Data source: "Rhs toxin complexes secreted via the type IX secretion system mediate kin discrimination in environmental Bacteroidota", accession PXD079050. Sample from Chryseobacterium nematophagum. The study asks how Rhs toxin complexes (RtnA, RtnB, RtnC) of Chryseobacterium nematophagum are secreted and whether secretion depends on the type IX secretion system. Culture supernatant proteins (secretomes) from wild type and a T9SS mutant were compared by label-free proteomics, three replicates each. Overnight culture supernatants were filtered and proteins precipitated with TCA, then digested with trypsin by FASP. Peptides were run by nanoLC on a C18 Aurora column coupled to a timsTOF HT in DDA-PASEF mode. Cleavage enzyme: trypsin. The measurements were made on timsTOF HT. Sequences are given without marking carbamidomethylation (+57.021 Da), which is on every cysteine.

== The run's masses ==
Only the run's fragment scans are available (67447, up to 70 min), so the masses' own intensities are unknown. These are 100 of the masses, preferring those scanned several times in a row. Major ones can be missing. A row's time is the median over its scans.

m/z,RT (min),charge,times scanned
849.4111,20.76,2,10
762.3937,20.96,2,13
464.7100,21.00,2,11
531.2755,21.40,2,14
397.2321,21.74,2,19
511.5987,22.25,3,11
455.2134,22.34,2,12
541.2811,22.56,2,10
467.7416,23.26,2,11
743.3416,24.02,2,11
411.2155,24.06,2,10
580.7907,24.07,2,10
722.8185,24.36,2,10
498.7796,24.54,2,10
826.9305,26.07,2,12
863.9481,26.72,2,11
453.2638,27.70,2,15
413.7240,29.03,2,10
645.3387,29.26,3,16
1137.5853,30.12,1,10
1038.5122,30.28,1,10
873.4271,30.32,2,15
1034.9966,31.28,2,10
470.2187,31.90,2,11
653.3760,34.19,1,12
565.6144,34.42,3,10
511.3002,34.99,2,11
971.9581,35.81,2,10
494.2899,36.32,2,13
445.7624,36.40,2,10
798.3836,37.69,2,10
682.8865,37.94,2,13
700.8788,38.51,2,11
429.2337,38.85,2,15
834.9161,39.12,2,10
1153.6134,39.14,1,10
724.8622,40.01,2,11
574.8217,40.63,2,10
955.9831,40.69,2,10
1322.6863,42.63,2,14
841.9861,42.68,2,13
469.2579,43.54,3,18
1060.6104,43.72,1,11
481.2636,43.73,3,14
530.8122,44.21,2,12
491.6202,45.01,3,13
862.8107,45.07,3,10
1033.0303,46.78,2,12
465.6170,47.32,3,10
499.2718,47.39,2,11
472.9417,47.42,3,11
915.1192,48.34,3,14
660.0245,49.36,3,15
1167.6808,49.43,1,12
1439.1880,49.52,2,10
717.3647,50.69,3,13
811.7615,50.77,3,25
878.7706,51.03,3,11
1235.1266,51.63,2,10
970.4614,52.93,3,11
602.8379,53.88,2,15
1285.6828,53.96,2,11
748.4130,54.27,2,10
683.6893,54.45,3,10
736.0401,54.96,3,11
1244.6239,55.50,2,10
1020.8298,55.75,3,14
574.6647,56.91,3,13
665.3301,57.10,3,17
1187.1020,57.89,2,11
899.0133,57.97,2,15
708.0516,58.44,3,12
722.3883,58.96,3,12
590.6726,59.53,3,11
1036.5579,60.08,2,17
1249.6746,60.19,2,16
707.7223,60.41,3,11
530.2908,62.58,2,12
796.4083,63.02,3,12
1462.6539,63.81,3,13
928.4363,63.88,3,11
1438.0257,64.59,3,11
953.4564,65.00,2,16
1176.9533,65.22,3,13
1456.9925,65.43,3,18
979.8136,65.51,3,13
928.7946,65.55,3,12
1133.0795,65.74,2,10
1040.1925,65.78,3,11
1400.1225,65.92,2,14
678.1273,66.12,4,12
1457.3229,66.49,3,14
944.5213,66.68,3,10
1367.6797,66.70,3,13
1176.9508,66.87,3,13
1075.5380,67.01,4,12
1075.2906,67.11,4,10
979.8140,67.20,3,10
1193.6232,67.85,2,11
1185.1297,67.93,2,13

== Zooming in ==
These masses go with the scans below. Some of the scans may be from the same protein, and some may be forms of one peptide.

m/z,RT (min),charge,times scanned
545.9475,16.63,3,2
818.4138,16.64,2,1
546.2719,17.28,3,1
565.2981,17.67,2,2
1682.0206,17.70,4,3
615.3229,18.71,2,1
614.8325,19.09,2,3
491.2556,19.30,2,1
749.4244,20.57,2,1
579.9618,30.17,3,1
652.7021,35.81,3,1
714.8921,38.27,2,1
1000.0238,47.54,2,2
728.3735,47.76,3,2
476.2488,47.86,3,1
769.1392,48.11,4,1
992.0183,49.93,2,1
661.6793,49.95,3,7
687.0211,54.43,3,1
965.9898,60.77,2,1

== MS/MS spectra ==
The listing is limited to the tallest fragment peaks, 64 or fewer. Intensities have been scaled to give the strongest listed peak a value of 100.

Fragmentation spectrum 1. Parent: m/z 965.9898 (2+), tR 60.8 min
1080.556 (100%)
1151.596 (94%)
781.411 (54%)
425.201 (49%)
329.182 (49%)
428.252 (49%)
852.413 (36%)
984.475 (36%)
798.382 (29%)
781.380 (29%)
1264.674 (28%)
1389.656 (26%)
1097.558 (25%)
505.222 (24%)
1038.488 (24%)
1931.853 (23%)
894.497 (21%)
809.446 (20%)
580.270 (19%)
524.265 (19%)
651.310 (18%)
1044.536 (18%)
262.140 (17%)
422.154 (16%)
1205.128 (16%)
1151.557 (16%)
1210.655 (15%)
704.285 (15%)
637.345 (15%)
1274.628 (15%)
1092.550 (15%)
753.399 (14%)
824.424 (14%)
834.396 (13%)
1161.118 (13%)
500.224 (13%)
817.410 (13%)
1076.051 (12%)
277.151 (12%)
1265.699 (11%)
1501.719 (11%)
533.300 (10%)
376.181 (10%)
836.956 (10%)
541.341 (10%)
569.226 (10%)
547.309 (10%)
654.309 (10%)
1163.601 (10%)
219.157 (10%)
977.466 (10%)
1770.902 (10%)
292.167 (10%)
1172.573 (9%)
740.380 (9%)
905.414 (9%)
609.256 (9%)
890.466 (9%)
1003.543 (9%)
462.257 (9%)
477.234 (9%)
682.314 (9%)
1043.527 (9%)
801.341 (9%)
Interpreted peaks: y5 at 580.270, y6 at 651.310, y7 at 798.382, y9 at 984.475, y10 at 1097.558, y11 at 1210.655, b2 at 277.151, b7 at 834.396, b6-NH3 at 704.285
Top hit: YLSENNIISVFAGDFNK, good, 90%
Source protein: Insulinase family protein (D1632_17965, A0A3M7L9G8)
Likely co-fragmented peptide: NTLVLDTEYAYIALSDK (2+), giving y2 at 262.140, b3 at 329.182, b4 at 428.252, y4 at 462.257, y10 at 1172.573

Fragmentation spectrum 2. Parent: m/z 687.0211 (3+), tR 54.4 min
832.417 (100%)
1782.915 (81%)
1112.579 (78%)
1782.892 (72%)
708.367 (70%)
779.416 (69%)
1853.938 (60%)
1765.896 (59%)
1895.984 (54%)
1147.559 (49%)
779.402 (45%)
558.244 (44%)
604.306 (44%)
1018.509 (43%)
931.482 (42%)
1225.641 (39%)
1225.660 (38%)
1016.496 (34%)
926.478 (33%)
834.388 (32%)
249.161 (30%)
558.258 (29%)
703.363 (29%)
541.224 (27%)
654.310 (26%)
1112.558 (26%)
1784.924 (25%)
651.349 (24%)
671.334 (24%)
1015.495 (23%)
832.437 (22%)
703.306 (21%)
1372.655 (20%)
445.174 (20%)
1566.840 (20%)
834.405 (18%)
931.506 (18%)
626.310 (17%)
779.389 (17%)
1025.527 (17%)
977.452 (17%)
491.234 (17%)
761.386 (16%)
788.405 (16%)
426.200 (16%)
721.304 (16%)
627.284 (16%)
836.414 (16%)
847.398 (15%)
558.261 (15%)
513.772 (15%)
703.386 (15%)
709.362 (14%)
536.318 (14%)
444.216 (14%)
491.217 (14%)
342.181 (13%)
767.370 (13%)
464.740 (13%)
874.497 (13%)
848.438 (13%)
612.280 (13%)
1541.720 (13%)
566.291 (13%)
Relative to scan 1, this peptide measures about 128.08 Da heavier. Shared peaks include that scan's b7. Moved by the same mass: scan 1's y6 to 779.402 (y7 here), y7 to 926.478 (y8 here), y10 to 1225.660 (y11 here).
Interpreted peaks: y4 at 536.318, y5 at 651.349, y6 at 708.367, y7 at 779.402, y8 at 926.478, y9 at 1025.527, y10 at 1112.579, y11 at 1225.660, y14 at 1566.840, y15^2+ at 848.438, y16 at 1782.892, y17 at 1895.984, b6 at 721.304, b7 at 834.405, y7-H2O at 761.386, y16-NH3 at 1765.896, b6-H2O at 703.306, b9-H2O at 1016.496, a2 at 249.161
Top hit: YLSENNIISVFAGDFNKK, firm, 99%
Source protein: Insulinase family protein (D1632_17965, A0A3M7L9G8)
Likely co-fragmented peptide: NIESVEVIDGSGR (2+), giving y5 at 491.217, y6 at 604.306, y8 at 832.417, y9 at 931.482, y10 at 1018.509, y11 at 1147.559

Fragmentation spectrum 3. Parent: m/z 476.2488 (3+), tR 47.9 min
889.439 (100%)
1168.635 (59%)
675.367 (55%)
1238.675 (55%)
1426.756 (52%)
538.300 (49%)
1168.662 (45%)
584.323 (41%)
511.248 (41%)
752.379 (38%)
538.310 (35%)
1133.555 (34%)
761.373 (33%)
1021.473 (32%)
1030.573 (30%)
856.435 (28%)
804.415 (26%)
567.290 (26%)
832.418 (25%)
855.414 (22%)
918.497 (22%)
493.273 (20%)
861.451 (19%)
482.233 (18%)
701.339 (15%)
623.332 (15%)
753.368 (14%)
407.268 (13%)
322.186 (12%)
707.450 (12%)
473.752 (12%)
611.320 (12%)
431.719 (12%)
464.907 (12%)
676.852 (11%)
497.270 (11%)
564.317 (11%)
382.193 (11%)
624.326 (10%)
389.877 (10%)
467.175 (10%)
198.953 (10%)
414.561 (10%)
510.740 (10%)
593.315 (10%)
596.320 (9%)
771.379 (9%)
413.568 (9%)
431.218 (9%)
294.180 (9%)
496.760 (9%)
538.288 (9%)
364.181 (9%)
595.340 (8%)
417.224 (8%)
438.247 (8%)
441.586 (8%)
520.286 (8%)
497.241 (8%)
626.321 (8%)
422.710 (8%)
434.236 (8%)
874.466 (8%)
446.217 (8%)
Interpreted peaks: y2 at 294.180, y3 at 407.268, y4 at 538.310, y5 at 675.367, y6 at 804.415, y8 at 1030.573, y9^2+ at 584.323, y10 at 1238.675, b6 at 623.332, b7 at 752.379, b8 at 889.439, b9^2+ at 510.740, b10 at 1133.555, b10^2+ at 567.290, y10-NH3^2+ at 611.320, y11-NH3^2+ at 676.852, a6 at 595.340, int(AHL) at 322.186, int(HML) at 382.193
Top hit: GMAHLLEHMLFK, firm, 99%
Source protein: Insulinase family protein (D1632_17965, A0A3M7L9G8)

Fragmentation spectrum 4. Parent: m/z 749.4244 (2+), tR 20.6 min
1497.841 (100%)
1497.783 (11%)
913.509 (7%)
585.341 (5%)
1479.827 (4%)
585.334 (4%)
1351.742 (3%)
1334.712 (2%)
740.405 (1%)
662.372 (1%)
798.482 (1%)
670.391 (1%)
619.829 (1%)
Interpreted peaks: y5 at 585.334, b6 at 670.391, b7 at 798.482, b8 at 913.509, b11^2+ at 619.829, b12 at 1351.742, b12-NH3 at 1334.712, p at 1497.841
Top hit: IRVTAEKDPNNLK, good, 90%
Source protein: Glyceraldehyde-3-phosphate dehydrogenase (gap, A0A3M7L5I1)

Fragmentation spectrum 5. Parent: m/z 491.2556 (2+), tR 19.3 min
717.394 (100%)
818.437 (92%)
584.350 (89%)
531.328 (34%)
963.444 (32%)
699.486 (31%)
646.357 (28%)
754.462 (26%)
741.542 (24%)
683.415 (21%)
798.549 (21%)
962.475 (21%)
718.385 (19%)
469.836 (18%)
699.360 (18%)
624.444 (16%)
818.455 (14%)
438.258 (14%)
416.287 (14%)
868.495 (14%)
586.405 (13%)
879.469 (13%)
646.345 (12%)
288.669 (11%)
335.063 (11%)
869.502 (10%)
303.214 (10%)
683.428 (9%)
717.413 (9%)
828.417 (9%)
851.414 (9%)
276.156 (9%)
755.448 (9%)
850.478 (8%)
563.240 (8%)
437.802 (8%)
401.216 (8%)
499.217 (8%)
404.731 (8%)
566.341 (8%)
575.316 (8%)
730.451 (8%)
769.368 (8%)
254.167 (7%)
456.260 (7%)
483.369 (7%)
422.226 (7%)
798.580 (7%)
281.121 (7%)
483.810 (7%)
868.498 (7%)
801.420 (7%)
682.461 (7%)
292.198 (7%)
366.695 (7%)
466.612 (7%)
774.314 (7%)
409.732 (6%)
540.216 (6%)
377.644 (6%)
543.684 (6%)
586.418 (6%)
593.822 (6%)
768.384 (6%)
Interpreted peaks: y2 at 303.214, y4 at 531.328, y5 at 646.357, y6 at 717.394, y7 at 818.437, y7-NH3 at 801.420
Top hit: YTADDLKR, firm, 99%
Source protein: Insulinase family protein (D1632_17965, A0A3M7L9G8)

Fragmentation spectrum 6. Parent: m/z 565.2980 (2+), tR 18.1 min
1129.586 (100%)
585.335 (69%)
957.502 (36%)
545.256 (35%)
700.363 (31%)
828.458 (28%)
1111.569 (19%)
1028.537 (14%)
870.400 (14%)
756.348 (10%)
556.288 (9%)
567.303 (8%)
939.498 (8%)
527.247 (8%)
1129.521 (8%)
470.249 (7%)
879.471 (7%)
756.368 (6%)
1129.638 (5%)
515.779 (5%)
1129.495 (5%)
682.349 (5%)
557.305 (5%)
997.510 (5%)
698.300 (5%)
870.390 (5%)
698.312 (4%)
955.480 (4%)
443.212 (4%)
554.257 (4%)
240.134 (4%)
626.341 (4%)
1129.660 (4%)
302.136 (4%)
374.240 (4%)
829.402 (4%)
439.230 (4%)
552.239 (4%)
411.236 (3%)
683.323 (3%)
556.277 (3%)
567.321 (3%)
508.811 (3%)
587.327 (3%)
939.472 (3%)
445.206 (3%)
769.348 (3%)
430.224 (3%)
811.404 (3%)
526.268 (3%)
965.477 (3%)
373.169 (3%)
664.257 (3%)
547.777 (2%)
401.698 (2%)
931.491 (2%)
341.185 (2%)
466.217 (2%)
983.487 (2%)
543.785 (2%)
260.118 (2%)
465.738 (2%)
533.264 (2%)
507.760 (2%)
Against scan 4, this peptide measures about 368.25 Da lighter. The peaks in common include scan 4's y5. Moved by the same mass: that scan's b6 to 302.136 (b3 here), b8 to 545.256 (b5 here), b12 to 983.487 (b9 here).
Interpreted peaks: y3 at 374.240, y5 at 585.335, y6 at 700.363, y7 at 828.458, y8 at 957.502, y9 at 1028.537, b3 at 302.136, b5 at 545.256, b7 at 756.348, b8 at 870.400, b9 at 983.487, y6-H2O at 682.349, y8-H2O at 939.498, y8-H2O^2+ at 470.249, b5-H2O at 527.247, b9-H2O at 965.477, a9 at 955.480, p-H2O^2+ at 556.288, p at 1129.586, int(EKD) at 373.169, int(PNNL) at 439.230
Top hit: TAEKDPNNLK, firm, 99%
Source protein: Glyceraldehyde-3-phosphate dehydrogenase (gap, A0A3M7L5I1)

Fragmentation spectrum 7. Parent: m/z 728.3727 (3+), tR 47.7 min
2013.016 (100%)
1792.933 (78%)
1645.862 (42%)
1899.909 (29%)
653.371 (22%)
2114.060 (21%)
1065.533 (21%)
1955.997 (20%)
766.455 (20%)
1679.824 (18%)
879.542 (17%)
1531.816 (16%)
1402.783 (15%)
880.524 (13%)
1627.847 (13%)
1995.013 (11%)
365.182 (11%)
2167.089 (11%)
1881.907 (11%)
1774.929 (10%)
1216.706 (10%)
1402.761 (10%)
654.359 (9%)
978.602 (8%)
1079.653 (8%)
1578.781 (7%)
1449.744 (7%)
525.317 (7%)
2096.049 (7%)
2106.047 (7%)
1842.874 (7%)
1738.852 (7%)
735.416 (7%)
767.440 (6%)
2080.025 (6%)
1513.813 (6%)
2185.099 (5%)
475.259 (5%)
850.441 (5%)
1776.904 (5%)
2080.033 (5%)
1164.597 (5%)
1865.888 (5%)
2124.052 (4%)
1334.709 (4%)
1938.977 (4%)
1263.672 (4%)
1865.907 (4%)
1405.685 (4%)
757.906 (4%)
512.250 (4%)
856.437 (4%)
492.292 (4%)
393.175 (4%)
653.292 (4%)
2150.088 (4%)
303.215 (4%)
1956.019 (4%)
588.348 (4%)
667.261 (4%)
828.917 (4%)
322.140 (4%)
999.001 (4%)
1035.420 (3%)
Interpreted peaks: y2 at 303.215, y4 at 475.259, y5 at 588.348, y6 at 735.416, y7 at 850.441, y9 at 1065.533, y10 at 1164.597, y11 at 1263.672, y12 at 1334.709, y13 at 1449.744, y14 at 1578.781, y15 at 1679.824, y16 at 1842.874, y17 at 1899.909, y18 at 2013.016, y17-H2O at 1881.907, int(GYT) at 322.140
Top hit: GILGYTEDAVVSQDFIGDKR, firm, 99%
Source protein: Glyceraldehyde-3-phosphate dehydrogenase (gap, A0A3M7L5I1)

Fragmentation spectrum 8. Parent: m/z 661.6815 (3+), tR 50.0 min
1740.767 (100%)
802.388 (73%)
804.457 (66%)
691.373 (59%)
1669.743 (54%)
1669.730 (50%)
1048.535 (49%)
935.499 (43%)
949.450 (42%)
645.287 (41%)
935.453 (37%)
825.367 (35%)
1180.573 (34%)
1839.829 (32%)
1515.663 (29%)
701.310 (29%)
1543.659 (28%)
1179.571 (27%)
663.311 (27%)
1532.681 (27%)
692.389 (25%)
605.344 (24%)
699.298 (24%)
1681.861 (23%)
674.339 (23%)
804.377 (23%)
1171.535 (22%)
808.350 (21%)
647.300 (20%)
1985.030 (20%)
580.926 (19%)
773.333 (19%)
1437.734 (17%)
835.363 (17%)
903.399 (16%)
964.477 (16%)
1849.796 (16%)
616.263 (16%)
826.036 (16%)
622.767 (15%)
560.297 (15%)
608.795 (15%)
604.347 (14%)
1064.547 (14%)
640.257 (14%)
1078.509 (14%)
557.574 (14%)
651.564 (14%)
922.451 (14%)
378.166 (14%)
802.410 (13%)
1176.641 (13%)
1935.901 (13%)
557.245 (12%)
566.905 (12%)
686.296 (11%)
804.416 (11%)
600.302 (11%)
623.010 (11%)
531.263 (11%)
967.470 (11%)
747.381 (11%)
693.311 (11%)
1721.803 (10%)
Interpreted peaks: y5 at 604.347, y6 at 691.373, y7 at 804.457, y8 at 935.499, y11 at 1176.641, y15 at 1681.861, b9 at 935.453, b10 at 1048.535, b11 at 1179.571, b6-H2O at 674.339, b11 isotope at 1180.573
Top hit: TSIFDKDAGIMLSPNFVK, good, 90%
Source protein: Glyceraldehyde-3-phosphate dehydrogenase (gap, A0A3M7L5I1)

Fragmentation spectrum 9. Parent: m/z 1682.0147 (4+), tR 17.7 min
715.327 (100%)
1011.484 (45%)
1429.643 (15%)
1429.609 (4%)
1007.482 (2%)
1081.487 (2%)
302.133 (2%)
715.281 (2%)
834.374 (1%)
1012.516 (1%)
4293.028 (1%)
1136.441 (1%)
Interpreted peaks: none made
Top hit: unassigned

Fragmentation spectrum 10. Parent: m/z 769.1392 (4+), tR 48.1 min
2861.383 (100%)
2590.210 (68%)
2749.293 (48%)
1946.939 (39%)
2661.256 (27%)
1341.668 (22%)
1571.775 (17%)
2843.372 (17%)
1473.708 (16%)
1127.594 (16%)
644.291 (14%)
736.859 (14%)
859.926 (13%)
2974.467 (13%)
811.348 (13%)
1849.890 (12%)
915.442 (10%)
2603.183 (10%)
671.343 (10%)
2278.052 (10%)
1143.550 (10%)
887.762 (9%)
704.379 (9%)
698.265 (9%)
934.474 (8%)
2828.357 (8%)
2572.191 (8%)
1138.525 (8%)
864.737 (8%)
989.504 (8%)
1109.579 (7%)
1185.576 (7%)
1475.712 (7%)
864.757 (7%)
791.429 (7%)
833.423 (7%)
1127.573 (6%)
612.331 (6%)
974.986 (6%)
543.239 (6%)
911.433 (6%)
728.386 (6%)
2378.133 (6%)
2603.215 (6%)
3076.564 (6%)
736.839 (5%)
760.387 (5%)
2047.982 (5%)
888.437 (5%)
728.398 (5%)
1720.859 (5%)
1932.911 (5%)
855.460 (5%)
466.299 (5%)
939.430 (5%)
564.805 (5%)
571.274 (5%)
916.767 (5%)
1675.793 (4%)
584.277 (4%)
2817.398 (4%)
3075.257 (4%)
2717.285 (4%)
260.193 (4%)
Interpreted peaks: y2 at 260.193, y6 at 704.379, y7 at 833.423, y8 at 934.474, y10 at 1185.576, y12 at 1341.668, y12^2+ at 671.343, y13^2+ at 736.859, y14 at 1571.775, y15^2+ at 859.926, y16 at 1849.890, y17 at 1946.939, y18 at 2047.982, y20 at 2278.052, y23 at 2590.210, y24 at 2661.256, y24^3+ at 887.762, y25^3+ at 916.767, y26 at 2861.383, y27 at 2974.467, b11 at 1127.594, y23-H2O at 2572.191, y26-H2O at 2843.372, b5-H2O at 466.299, b11-H2O at 1109.579, int(PSKDD) at 543.239, int(PSKDDT) at 644.291
Top hit: VILSAPSKDDTPMFVMGVNHTELTDDIK, firm, 99%
Source protein: Glyceraldehyde-3-phosphate dehydrogenase (gap, A0A3M7L5I1)

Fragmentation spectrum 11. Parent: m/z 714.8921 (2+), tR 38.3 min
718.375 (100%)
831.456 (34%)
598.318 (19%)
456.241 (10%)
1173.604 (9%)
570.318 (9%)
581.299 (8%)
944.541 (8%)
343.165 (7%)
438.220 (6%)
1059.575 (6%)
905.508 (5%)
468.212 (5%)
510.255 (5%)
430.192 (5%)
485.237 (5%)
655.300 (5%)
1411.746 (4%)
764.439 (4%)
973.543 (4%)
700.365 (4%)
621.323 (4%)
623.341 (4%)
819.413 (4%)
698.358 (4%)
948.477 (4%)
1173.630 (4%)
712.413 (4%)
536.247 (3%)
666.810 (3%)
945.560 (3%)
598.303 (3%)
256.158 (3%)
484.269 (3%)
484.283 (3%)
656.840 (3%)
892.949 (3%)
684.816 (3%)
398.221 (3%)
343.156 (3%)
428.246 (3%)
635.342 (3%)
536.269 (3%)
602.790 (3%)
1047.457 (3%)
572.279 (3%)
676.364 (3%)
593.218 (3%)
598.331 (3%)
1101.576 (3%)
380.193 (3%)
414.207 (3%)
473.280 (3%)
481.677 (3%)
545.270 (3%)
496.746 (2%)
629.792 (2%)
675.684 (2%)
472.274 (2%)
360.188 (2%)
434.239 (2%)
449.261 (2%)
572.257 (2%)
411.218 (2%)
Interpreted peaks: y7 at 621.323, y8 at 718.375, y9 at 831.456, y10 at 944.541, y11 at 1059.575, y12 at 1173.604, b5 at 485.237, b6 at 598.318, y8-H2O at 700.365, y13-NH3^2+ at 635.342, b5-NH3 at 468.212, b6-NH3 at 581.299, int(PSSTG) at 430.192
Top hit: AALNN(deam)IIPSSTGAAK, good, 85%; alternatively AALN(deam)NIIPSSTGAAK, speculative, 5%
Source protein: Glyceraldehyde-3-phosphate dehydrogenase (gap, A0A3M7L5I1)

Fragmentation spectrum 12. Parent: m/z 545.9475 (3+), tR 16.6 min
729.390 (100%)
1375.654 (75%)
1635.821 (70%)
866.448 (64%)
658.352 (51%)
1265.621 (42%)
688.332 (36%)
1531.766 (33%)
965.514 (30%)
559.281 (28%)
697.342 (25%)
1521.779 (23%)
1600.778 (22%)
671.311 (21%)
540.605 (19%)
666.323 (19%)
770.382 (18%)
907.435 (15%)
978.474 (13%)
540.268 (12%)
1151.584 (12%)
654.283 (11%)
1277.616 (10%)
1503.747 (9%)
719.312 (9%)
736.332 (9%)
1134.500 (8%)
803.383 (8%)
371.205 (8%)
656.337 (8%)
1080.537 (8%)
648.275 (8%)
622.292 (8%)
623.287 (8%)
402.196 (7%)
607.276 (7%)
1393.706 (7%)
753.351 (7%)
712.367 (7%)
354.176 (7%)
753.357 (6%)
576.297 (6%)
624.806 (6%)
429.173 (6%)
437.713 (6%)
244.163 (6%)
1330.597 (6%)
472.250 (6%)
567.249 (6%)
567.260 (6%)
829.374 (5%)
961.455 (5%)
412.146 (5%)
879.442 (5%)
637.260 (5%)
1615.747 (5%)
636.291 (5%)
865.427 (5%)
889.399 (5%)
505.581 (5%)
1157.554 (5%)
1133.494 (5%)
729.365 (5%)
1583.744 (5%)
Interpreted peaks: y2 at 244.163, y4 at 472.250, y5 at 559.281, y6 at 658.352, y7 at 729.390, y8 at 866.448, y9 at 965.514, y10 at 1080.537, y11 at 1151.584, y11^2+ at 576.297, y12 at 1265.621, y13 at 1393.706, y13^2+ at 697.342, y14 at 1521.779, b3 at 371.205, b6 at 671.311, b7 at 770.382, b8 at 907.435, b9 at 978.474, y7-NH3 at 712.367, y12-NH3^2+ at 624.806, y14-H2O at 1503.747, b3-NH3 at 354.176, b6-NH3 at 654.283, b7-NH3 at 753.351, b9-NH3 at 961.455, b13-NH3 at 1375.654, b13-NH3^2+ at 688.332, a8 at 879.442, p-NH3^3+ at 540.268, p at 1635.821, int(QNAD) at 429.173, p-NH3^3+ isotope at 540.605
Top hit: NKQNADVHAVSNNPK, firm, 99%
Source protein: MBL fold metallo-hydrolase (D1632_16035, A0A3M7L8J4)

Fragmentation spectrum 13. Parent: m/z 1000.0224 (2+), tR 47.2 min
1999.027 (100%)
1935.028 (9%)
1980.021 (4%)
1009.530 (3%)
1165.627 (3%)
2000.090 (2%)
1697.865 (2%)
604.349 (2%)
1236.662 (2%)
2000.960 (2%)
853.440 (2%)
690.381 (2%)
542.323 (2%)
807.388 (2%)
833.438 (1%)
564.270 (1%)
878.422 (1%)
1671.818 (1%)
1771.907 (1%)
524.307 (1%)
Interpreted peaks: y5 at 604.349, y15 at 1697.865, b5 at 564.270, b7 at 807.388, b8 at 878.422, p at 1999.027
Top hit: TSIFDKDAGIM(ox)LSPNFVK, good, 90%
Source protein: Glyceraldehyde-3-phosphate dehydrogenase (gap, A0A3M7L5I1)
Likely co-fragmented peptide: LLVSEGYAGVGVYNLSTGAK (2+), giving b5 at 542.323, y7 at 690.381, y8 at 853.440, y10 at 1009.530, y12 at 1165.627, y13 at 1236.662, y18 at 1771.907

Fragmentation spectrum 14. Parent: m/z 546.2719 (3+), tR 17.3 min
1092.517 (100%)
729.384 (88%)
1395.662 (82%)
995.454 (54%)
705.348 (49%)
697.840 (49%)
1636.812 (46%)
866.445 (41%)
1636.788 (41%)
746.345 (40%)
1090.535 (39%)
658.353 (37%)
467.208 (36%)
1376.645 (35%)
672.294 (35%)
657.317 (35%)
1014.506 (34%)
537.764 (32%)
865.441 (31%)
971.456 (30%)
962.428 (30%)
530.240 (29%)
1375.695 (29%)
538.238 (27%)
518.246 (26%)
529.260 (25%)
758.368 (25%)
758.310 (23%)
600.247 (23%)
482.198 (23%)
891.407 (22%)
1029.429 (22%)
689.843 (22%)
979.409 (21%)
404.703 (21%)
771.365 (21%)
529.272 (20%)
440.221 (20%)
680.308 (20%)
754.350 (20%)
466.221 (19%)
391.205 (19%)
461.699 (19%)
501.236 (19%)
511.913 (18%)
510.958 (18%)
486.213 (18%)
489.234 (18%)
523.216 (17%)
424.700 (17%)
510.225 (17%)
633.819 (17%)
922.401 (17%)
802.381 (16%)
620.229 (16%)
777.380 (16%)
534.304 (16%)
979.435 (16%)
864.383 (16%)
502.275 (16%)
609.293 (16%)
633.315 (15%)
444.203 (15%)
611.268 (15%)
Compared with scan 12, the neutral mass is about 0.97 Da heavier. The peaks in common include that scan's y6, y7 and y8. Shifted by that mass, divided by the ion's charge: scan 12's b6 to 672.294, b7 to 771.365, y13^2+ to 697.840.
Interpreted peaks: y6 at 658.353, y7 at 729.384, y8 at 866.445, y12^2+ at 633.315, y13^2+ at 697.840, b6 at 672.294, b7 at 771.365, b9-NH3 at 962.428, p at 1636.812, y12^2+ isotope at 633.819
Top hit: NKQ(deam)NADVHAVSNNPK, fair, 65%; alternatively NKQN(deam)ADVHAVSNNPK, speculative, 10%; alternatively N(deam)KQNADVHAVSNNPK, speculative, 5%; alternatively other, speculative, 20%
Source protein: MBL fold metallo-hydrolase (D1632_16035, A0A3M7L8J4)

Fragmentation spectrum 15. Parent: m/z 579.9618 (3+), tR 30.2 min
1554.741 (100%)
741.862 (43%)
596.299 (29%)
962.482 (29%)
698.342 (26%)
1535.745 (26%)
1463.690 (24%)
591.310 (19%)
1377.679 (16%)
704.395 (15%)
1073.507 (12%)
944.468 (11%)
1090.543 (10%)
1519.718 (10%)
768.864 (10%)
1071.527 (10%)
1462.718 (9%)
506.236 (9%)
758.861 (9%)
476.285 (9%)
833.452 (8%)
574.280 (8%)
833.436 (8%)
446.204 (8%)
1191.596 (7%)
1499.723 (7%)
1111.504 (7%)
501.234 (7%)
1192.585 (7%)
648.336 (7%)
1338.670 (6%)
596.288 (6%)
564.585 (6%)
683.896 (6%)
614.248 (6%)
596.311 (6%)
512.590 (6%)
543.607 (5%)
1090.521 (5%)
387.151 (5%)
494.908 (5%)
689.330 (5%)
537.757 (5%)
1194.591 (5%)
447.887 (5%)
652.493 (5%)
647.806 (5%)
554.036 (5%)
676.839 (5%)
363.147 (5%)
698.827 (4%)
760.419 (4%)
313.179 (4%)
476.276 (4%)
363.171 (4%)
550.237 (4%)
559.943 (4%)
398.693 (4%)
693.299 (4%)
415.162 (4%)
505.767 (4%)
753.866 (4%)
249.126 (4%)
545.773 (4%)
Interpreted peaks: y4 at 476.285, y5 at 591.310, y6 at 704.395, y7 at 833.436, y8 at 962.482, y9 at 1090.543, y9^2+ at 545.773, y10 at 1191.596, y10^2+ at 596.299, y11 at 1338.670, y12^2+ at 698.342, y13^2+ at 741.862, y13^3+ at 494.908, b7 at 648.336, b14 at 1463.690, y8-H2O at 944.468, y9-NH3 at 1073.507, y12-H2O at 1377.679, y12-H2O^2+ at 689.330, y14-H2O at 1535.745, y14-NH3^2+ at 768.864, p-NH3^3+ at 574.280, int(FT) at 249.126, int(QEE) at 387.151
Top hit: ALASGFTQEELDSNKK, firm, 99%
Source protein: Insulinase family protein (D1632_17965, A0A3M7L9G8)

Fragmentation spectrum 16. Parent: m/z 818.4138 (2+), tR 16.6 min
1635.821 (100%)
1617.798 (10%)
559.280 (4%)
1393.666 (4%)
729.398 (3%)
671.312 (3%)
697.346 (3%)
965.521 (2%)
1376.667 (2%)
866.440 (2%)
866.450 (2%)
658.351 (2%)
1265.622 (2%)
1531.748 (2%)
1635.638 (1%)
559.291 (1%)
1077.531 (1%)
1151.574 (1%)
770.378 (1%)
The same neutral mass as scan 12, at another charge and at about the same time. The peaks in common include scan 12's y5, y6, y7, y8, y9, y11, y12 and y13^2+.
Interpreted peaks: y5 at 559.280, y6 at 658.351, y7 at 729.398, y8 at 866.450, y9 at 965.521, y11 at 1151.574, y12 at 1265.622, y13 at 1393.666, y13^2+ at 697.346, b6 at 671.312, b7 at 770.378, b10 at 1077.531, y13-NH3 at 1376.667, p at 1635.821
Top hit: NKQNADVHAVSNNPK, firm, 99%
Source protein: MBL fold metallo-hydrolase (D1632_16035, A0A3M7L8J4)

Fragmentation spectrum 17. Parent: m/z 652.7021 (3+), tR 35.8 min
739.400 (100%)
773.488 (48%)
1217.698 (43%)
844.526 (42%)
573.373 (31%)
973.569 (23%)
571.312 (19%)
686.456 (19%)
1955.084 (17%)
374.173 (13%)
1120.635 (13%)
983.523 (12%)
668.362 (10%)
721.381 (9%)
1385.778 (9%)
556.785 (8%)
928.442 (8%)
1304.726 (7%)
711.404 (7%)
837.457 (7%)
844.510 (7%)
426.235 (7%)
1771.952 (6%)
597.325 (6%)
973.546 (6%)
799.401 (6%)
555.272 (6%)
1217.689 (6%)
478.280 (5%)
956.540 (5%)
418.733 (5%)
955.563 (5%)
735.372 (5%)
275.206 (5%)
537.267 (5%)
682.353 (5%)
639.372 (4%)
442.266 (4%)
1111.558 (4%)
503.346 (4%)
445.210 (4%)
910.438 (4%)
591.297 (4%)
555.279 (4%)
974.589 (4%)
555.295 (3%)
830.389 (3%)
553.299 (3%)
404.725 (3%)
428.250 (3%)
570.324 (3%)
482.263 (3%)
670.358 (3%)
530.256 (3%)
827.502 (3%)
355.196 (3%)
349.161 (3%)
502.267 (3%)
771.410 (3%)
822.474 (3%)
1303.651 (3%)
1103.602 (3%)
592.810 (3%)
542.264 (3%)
Interpreted peaks: y2 at 275.206, y5 at 573.373, y6 at 686.456, y7 at 773.488, y8 at 844.526, y9 at 973.569, y10 at 1120.635, y11 at 1217.689, y13 at 1385.778, y16 at 1771.952, b4 at 442.266, b5 at 571.312, b6 at 668.362, b7 at 739.400, b8^2+ at 418.733, b9 at 983.523, b10^2+ at 556.785, y8-NH3 at 827.502, y9-H2O at 955.563, y9-NH3 at 956.540, y9-H2O^2+ at 478.280, y10-NH3 at 1103.602, b5-H2O at 553.299, a7 at 711.404, int(KEP) at 355.196, int(PFE) at 374.173, int(KEPA) at 426.235, int(APFE) at 445.210, int(PAPFE) at 542.264
Top hit: ALEKEPAPFEASIANLKK, firm, 99%
Source protein: Insulinase family protein (D1632_17965, A0A3M7L9G8)

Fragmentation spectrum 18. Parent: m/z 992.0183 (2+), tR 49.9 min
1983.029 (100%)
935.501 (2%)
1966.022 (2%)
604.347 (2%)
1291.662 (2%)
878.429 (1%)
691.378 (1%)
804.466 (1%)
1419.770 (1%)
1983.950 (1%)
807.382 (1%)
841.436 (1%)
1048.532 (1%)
Same neutral mass as scan 8, at another charge and at about the same time. The peaks in common include scan 8's b10, y5, y6, y7 and y8.
Interpreted peaks: y5 at 604.347, y6 at 691.378, y7 at 804.466, y8 at 935.501, y12 at 1291.662, y13 at 1419.770, y15^2+ at 841.436, b7 at 807.382, b8 at 878.429, b10 at 1048.532, p at 1983.029
Top hit: TSIFDKDAGIMLSPNFVK, good, 90%
Source protein: Glyceraldehyde-3-phosphate dehydrogenase (gap, A0A3M7L5I1)

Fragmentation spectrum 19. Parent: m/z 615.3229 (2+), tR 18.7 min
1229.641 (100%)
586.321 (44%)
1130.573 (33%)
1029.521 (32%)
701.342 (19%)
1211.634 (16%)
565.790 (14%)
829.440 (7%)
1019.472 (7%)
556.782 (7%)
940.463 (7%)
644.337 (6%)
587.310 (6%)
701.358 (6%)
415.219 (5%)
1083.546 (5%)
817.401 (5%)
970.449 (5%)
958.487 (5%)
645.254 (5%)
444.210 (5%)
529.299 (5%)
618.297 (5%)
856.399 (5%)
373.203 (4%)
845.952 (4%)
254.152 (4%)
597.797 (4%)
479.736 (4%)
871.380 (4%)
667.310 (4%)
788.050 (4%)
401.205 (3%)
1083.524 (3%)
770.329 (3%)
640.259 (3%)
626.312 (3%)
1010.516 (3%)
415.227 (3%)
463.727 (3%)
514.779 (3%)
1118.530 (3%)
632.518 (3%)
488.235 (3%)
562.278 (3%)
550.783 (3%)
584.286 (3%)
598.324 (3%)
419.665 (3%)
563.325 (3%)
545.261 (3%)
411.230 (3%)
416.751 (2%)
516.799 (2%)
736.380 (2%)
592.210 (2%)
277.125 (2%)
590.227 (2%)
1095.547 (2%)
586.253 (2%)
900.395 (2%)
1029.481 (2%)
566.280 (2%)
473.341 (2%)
Relative to scan 6, this peptide measures about 100.05 Da heavier. Shifted by that mass: scan 6's b7 to 856.399 (b8 here), b8 to 970.449 (b9 here), b9 to 1083.524 (b10 here).
Interpreted peaks: y5 at 586.321, y6 at 701.342, y7 at 829.440, y7^2+ at 415.227, y8 at 958.487, y8^2+ at 479.736, y9 at 1029.521, y10 at 1130.573, y10^2+ at 565.790, b4 at 401.205, b5 at 529.299, b6 at 644.337, b8 at 856.399, b9 at 970.449, b10 at 1083.524, y8-H2O at 940.463, y10-H2O^2+ at 556.782, b3-H2O at 254.152, b6-H2O at 626.312, p at 1229.641, int(AEKD) at 444.210
Top hit: VTAEKDPN(deam)NLK, good, 90%; alternatively VTAEKDPNN(deam)LK, speculative, 5%
Source protein: Glyceraldehyde-3-phosphate dehydrogenase (gap, A0A3M7L5I1)

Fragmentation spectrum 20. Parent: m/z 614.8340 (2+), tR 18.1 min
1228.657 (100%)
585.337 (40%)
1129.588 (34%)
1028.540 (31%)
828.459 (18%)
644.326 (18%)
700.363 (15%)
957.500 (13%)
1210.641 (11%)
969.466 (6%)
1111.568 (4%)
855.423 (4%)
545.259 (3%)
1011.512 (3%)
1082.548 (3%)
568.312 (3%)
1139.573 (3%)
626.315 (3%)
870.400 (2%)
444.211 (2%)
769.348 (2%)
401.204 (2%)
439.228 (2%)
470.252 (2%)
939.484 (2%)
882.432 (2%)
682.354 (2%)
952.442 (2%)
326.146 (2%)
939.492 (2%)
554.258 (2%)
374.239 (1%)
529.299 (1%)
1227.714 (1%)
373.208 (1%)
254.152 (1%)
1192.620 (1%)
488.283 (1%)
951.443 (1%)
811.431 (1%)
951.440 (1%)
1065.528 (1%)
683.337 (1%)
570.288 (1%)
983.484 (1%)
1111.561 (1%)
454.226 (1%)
Relative to scan 19, the neutral mass is about 0.98 Da lighter. The peaks in common include scan 19's b4, b5 and b6. Shifted by that mass: scan 19's b8 to 855.423, b9 to 969.466, b10 to 1082.548, y5 to 585.337, y6 to 700.363.
Interpreted peaks: y3 at 374.239, y4 at 488.283, y5 at 585.337, y6 at 700.363, y7 at 828.459, y8 at 957.500, y9 at 1028.540, y10 at 1129.588, b4 at 401.204, b5 at 529.299, b6 at 644.326, b8 at 855.423, b9 at 969.466, b10 at 1082.548, y5-NH3 at 568.312, y6-H2O at 682.354, y6-NH3 at 683.337, y7-NH3 at 811.431, y8-H2O at 939.492, y8-H2O^2+ at 470.252, y9-NH3 at 1011.512, y10-H2O at 1111.568, b3-H2O at 254.152, b6-H2O at 626.315, b9-NH3 at 952.442, b10-NH3 at 1065.528, a4 at 373.208, p at 1228.657, int(PNN) at 326.146, int(PNNL) at 439.228, int(AEKD) at 444.211
Top hit: VTAEKDPNNLK, firm, 99%
Source protein: Glyceraldehyde-3-phosphate dehydrogenase (gap, A0A3M7L5I1)

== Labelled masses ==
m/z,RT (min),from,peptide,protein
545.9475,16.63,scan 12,NKQNADVHAVSNNPK,MBL fold metallo-hydrolase (A0A3M7L8J4)
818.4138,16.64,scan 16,NKQNADVHAVSNNPK,MBL fold metallo-hydrolase (A0A3M7L8J4)
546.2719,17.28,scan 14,NKQ(deam)NADVHAVSNNPK (site uncertain),MBL fold metallo-hydrolase (A0A3M7L8J4)
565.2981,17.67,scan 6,TAEKDPNNLK,gap
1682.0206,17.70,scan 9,unassigned,-
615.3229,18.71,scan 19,VTAEKDPN(deam)NLK (site uncertain),gap
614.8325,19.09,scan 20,VTAEKDPNNLK,gap
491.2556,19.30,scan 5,YTADDLKR,Insulinase family protein (A0A3M7L9G8)
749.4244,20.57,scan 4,IRVTAEKDPNNLK,gap
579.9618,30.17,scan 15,ALASGFTQEELDSNKK,Insulinase family protein (A0A3M7L9G8)
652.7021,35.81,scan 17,ALEKEPAPFEASIANLKK,Insulinase family protein (A0A3M7L9G8)
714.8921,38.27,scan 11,AALNN(deam)IIPSSTGAAK (site uncertain),gap
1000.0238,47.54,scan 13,TSIFDKDAGIM(ox)LSPNFVK,gap
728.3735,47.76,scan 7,GILGYTEDAVVSQDFIGDKR,gap
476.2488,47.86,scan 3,GMAHLLEHMLFK,Insulinase family protein (A0A3M7L9G8)
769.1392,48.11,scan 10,VILSAPSKDDTPMFVMGVNHTELTDDIK,gap
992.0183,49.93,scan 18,TSIFDKDAGIMLSPNFVK,gap
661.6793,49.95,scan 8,TSIFDKDAGIMLSPNFVK,gap
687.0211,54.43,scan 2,YLSENNIISVFAGDFNKK,Insulinase family protein (A0A3M7L9G8)
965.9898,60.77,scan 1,YLSENNIISVFAGDFNK,Insulinase family protein (A0A3M7L9G8)

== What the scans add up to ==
- Scans 1, 2, 3, 5, 15 and 17: 6 peptides of Insulinase family protein (D1632_17965, A0A3M7L9G8). These scans cover residues 78-89, 366-373, 471-488, 823-838 and 893-910 of its 910 residues.
- Scans 4, 6, 7, 8, 10, 11, 13, 18, 19 and 20: 7 peptides of Glyceraldehyde-3-phosphate dehydrogenase (gap, A0A3M7L5I1). These scans cover residues 73-85, 118-145, 201-215 and 272-309 of its 334 residues.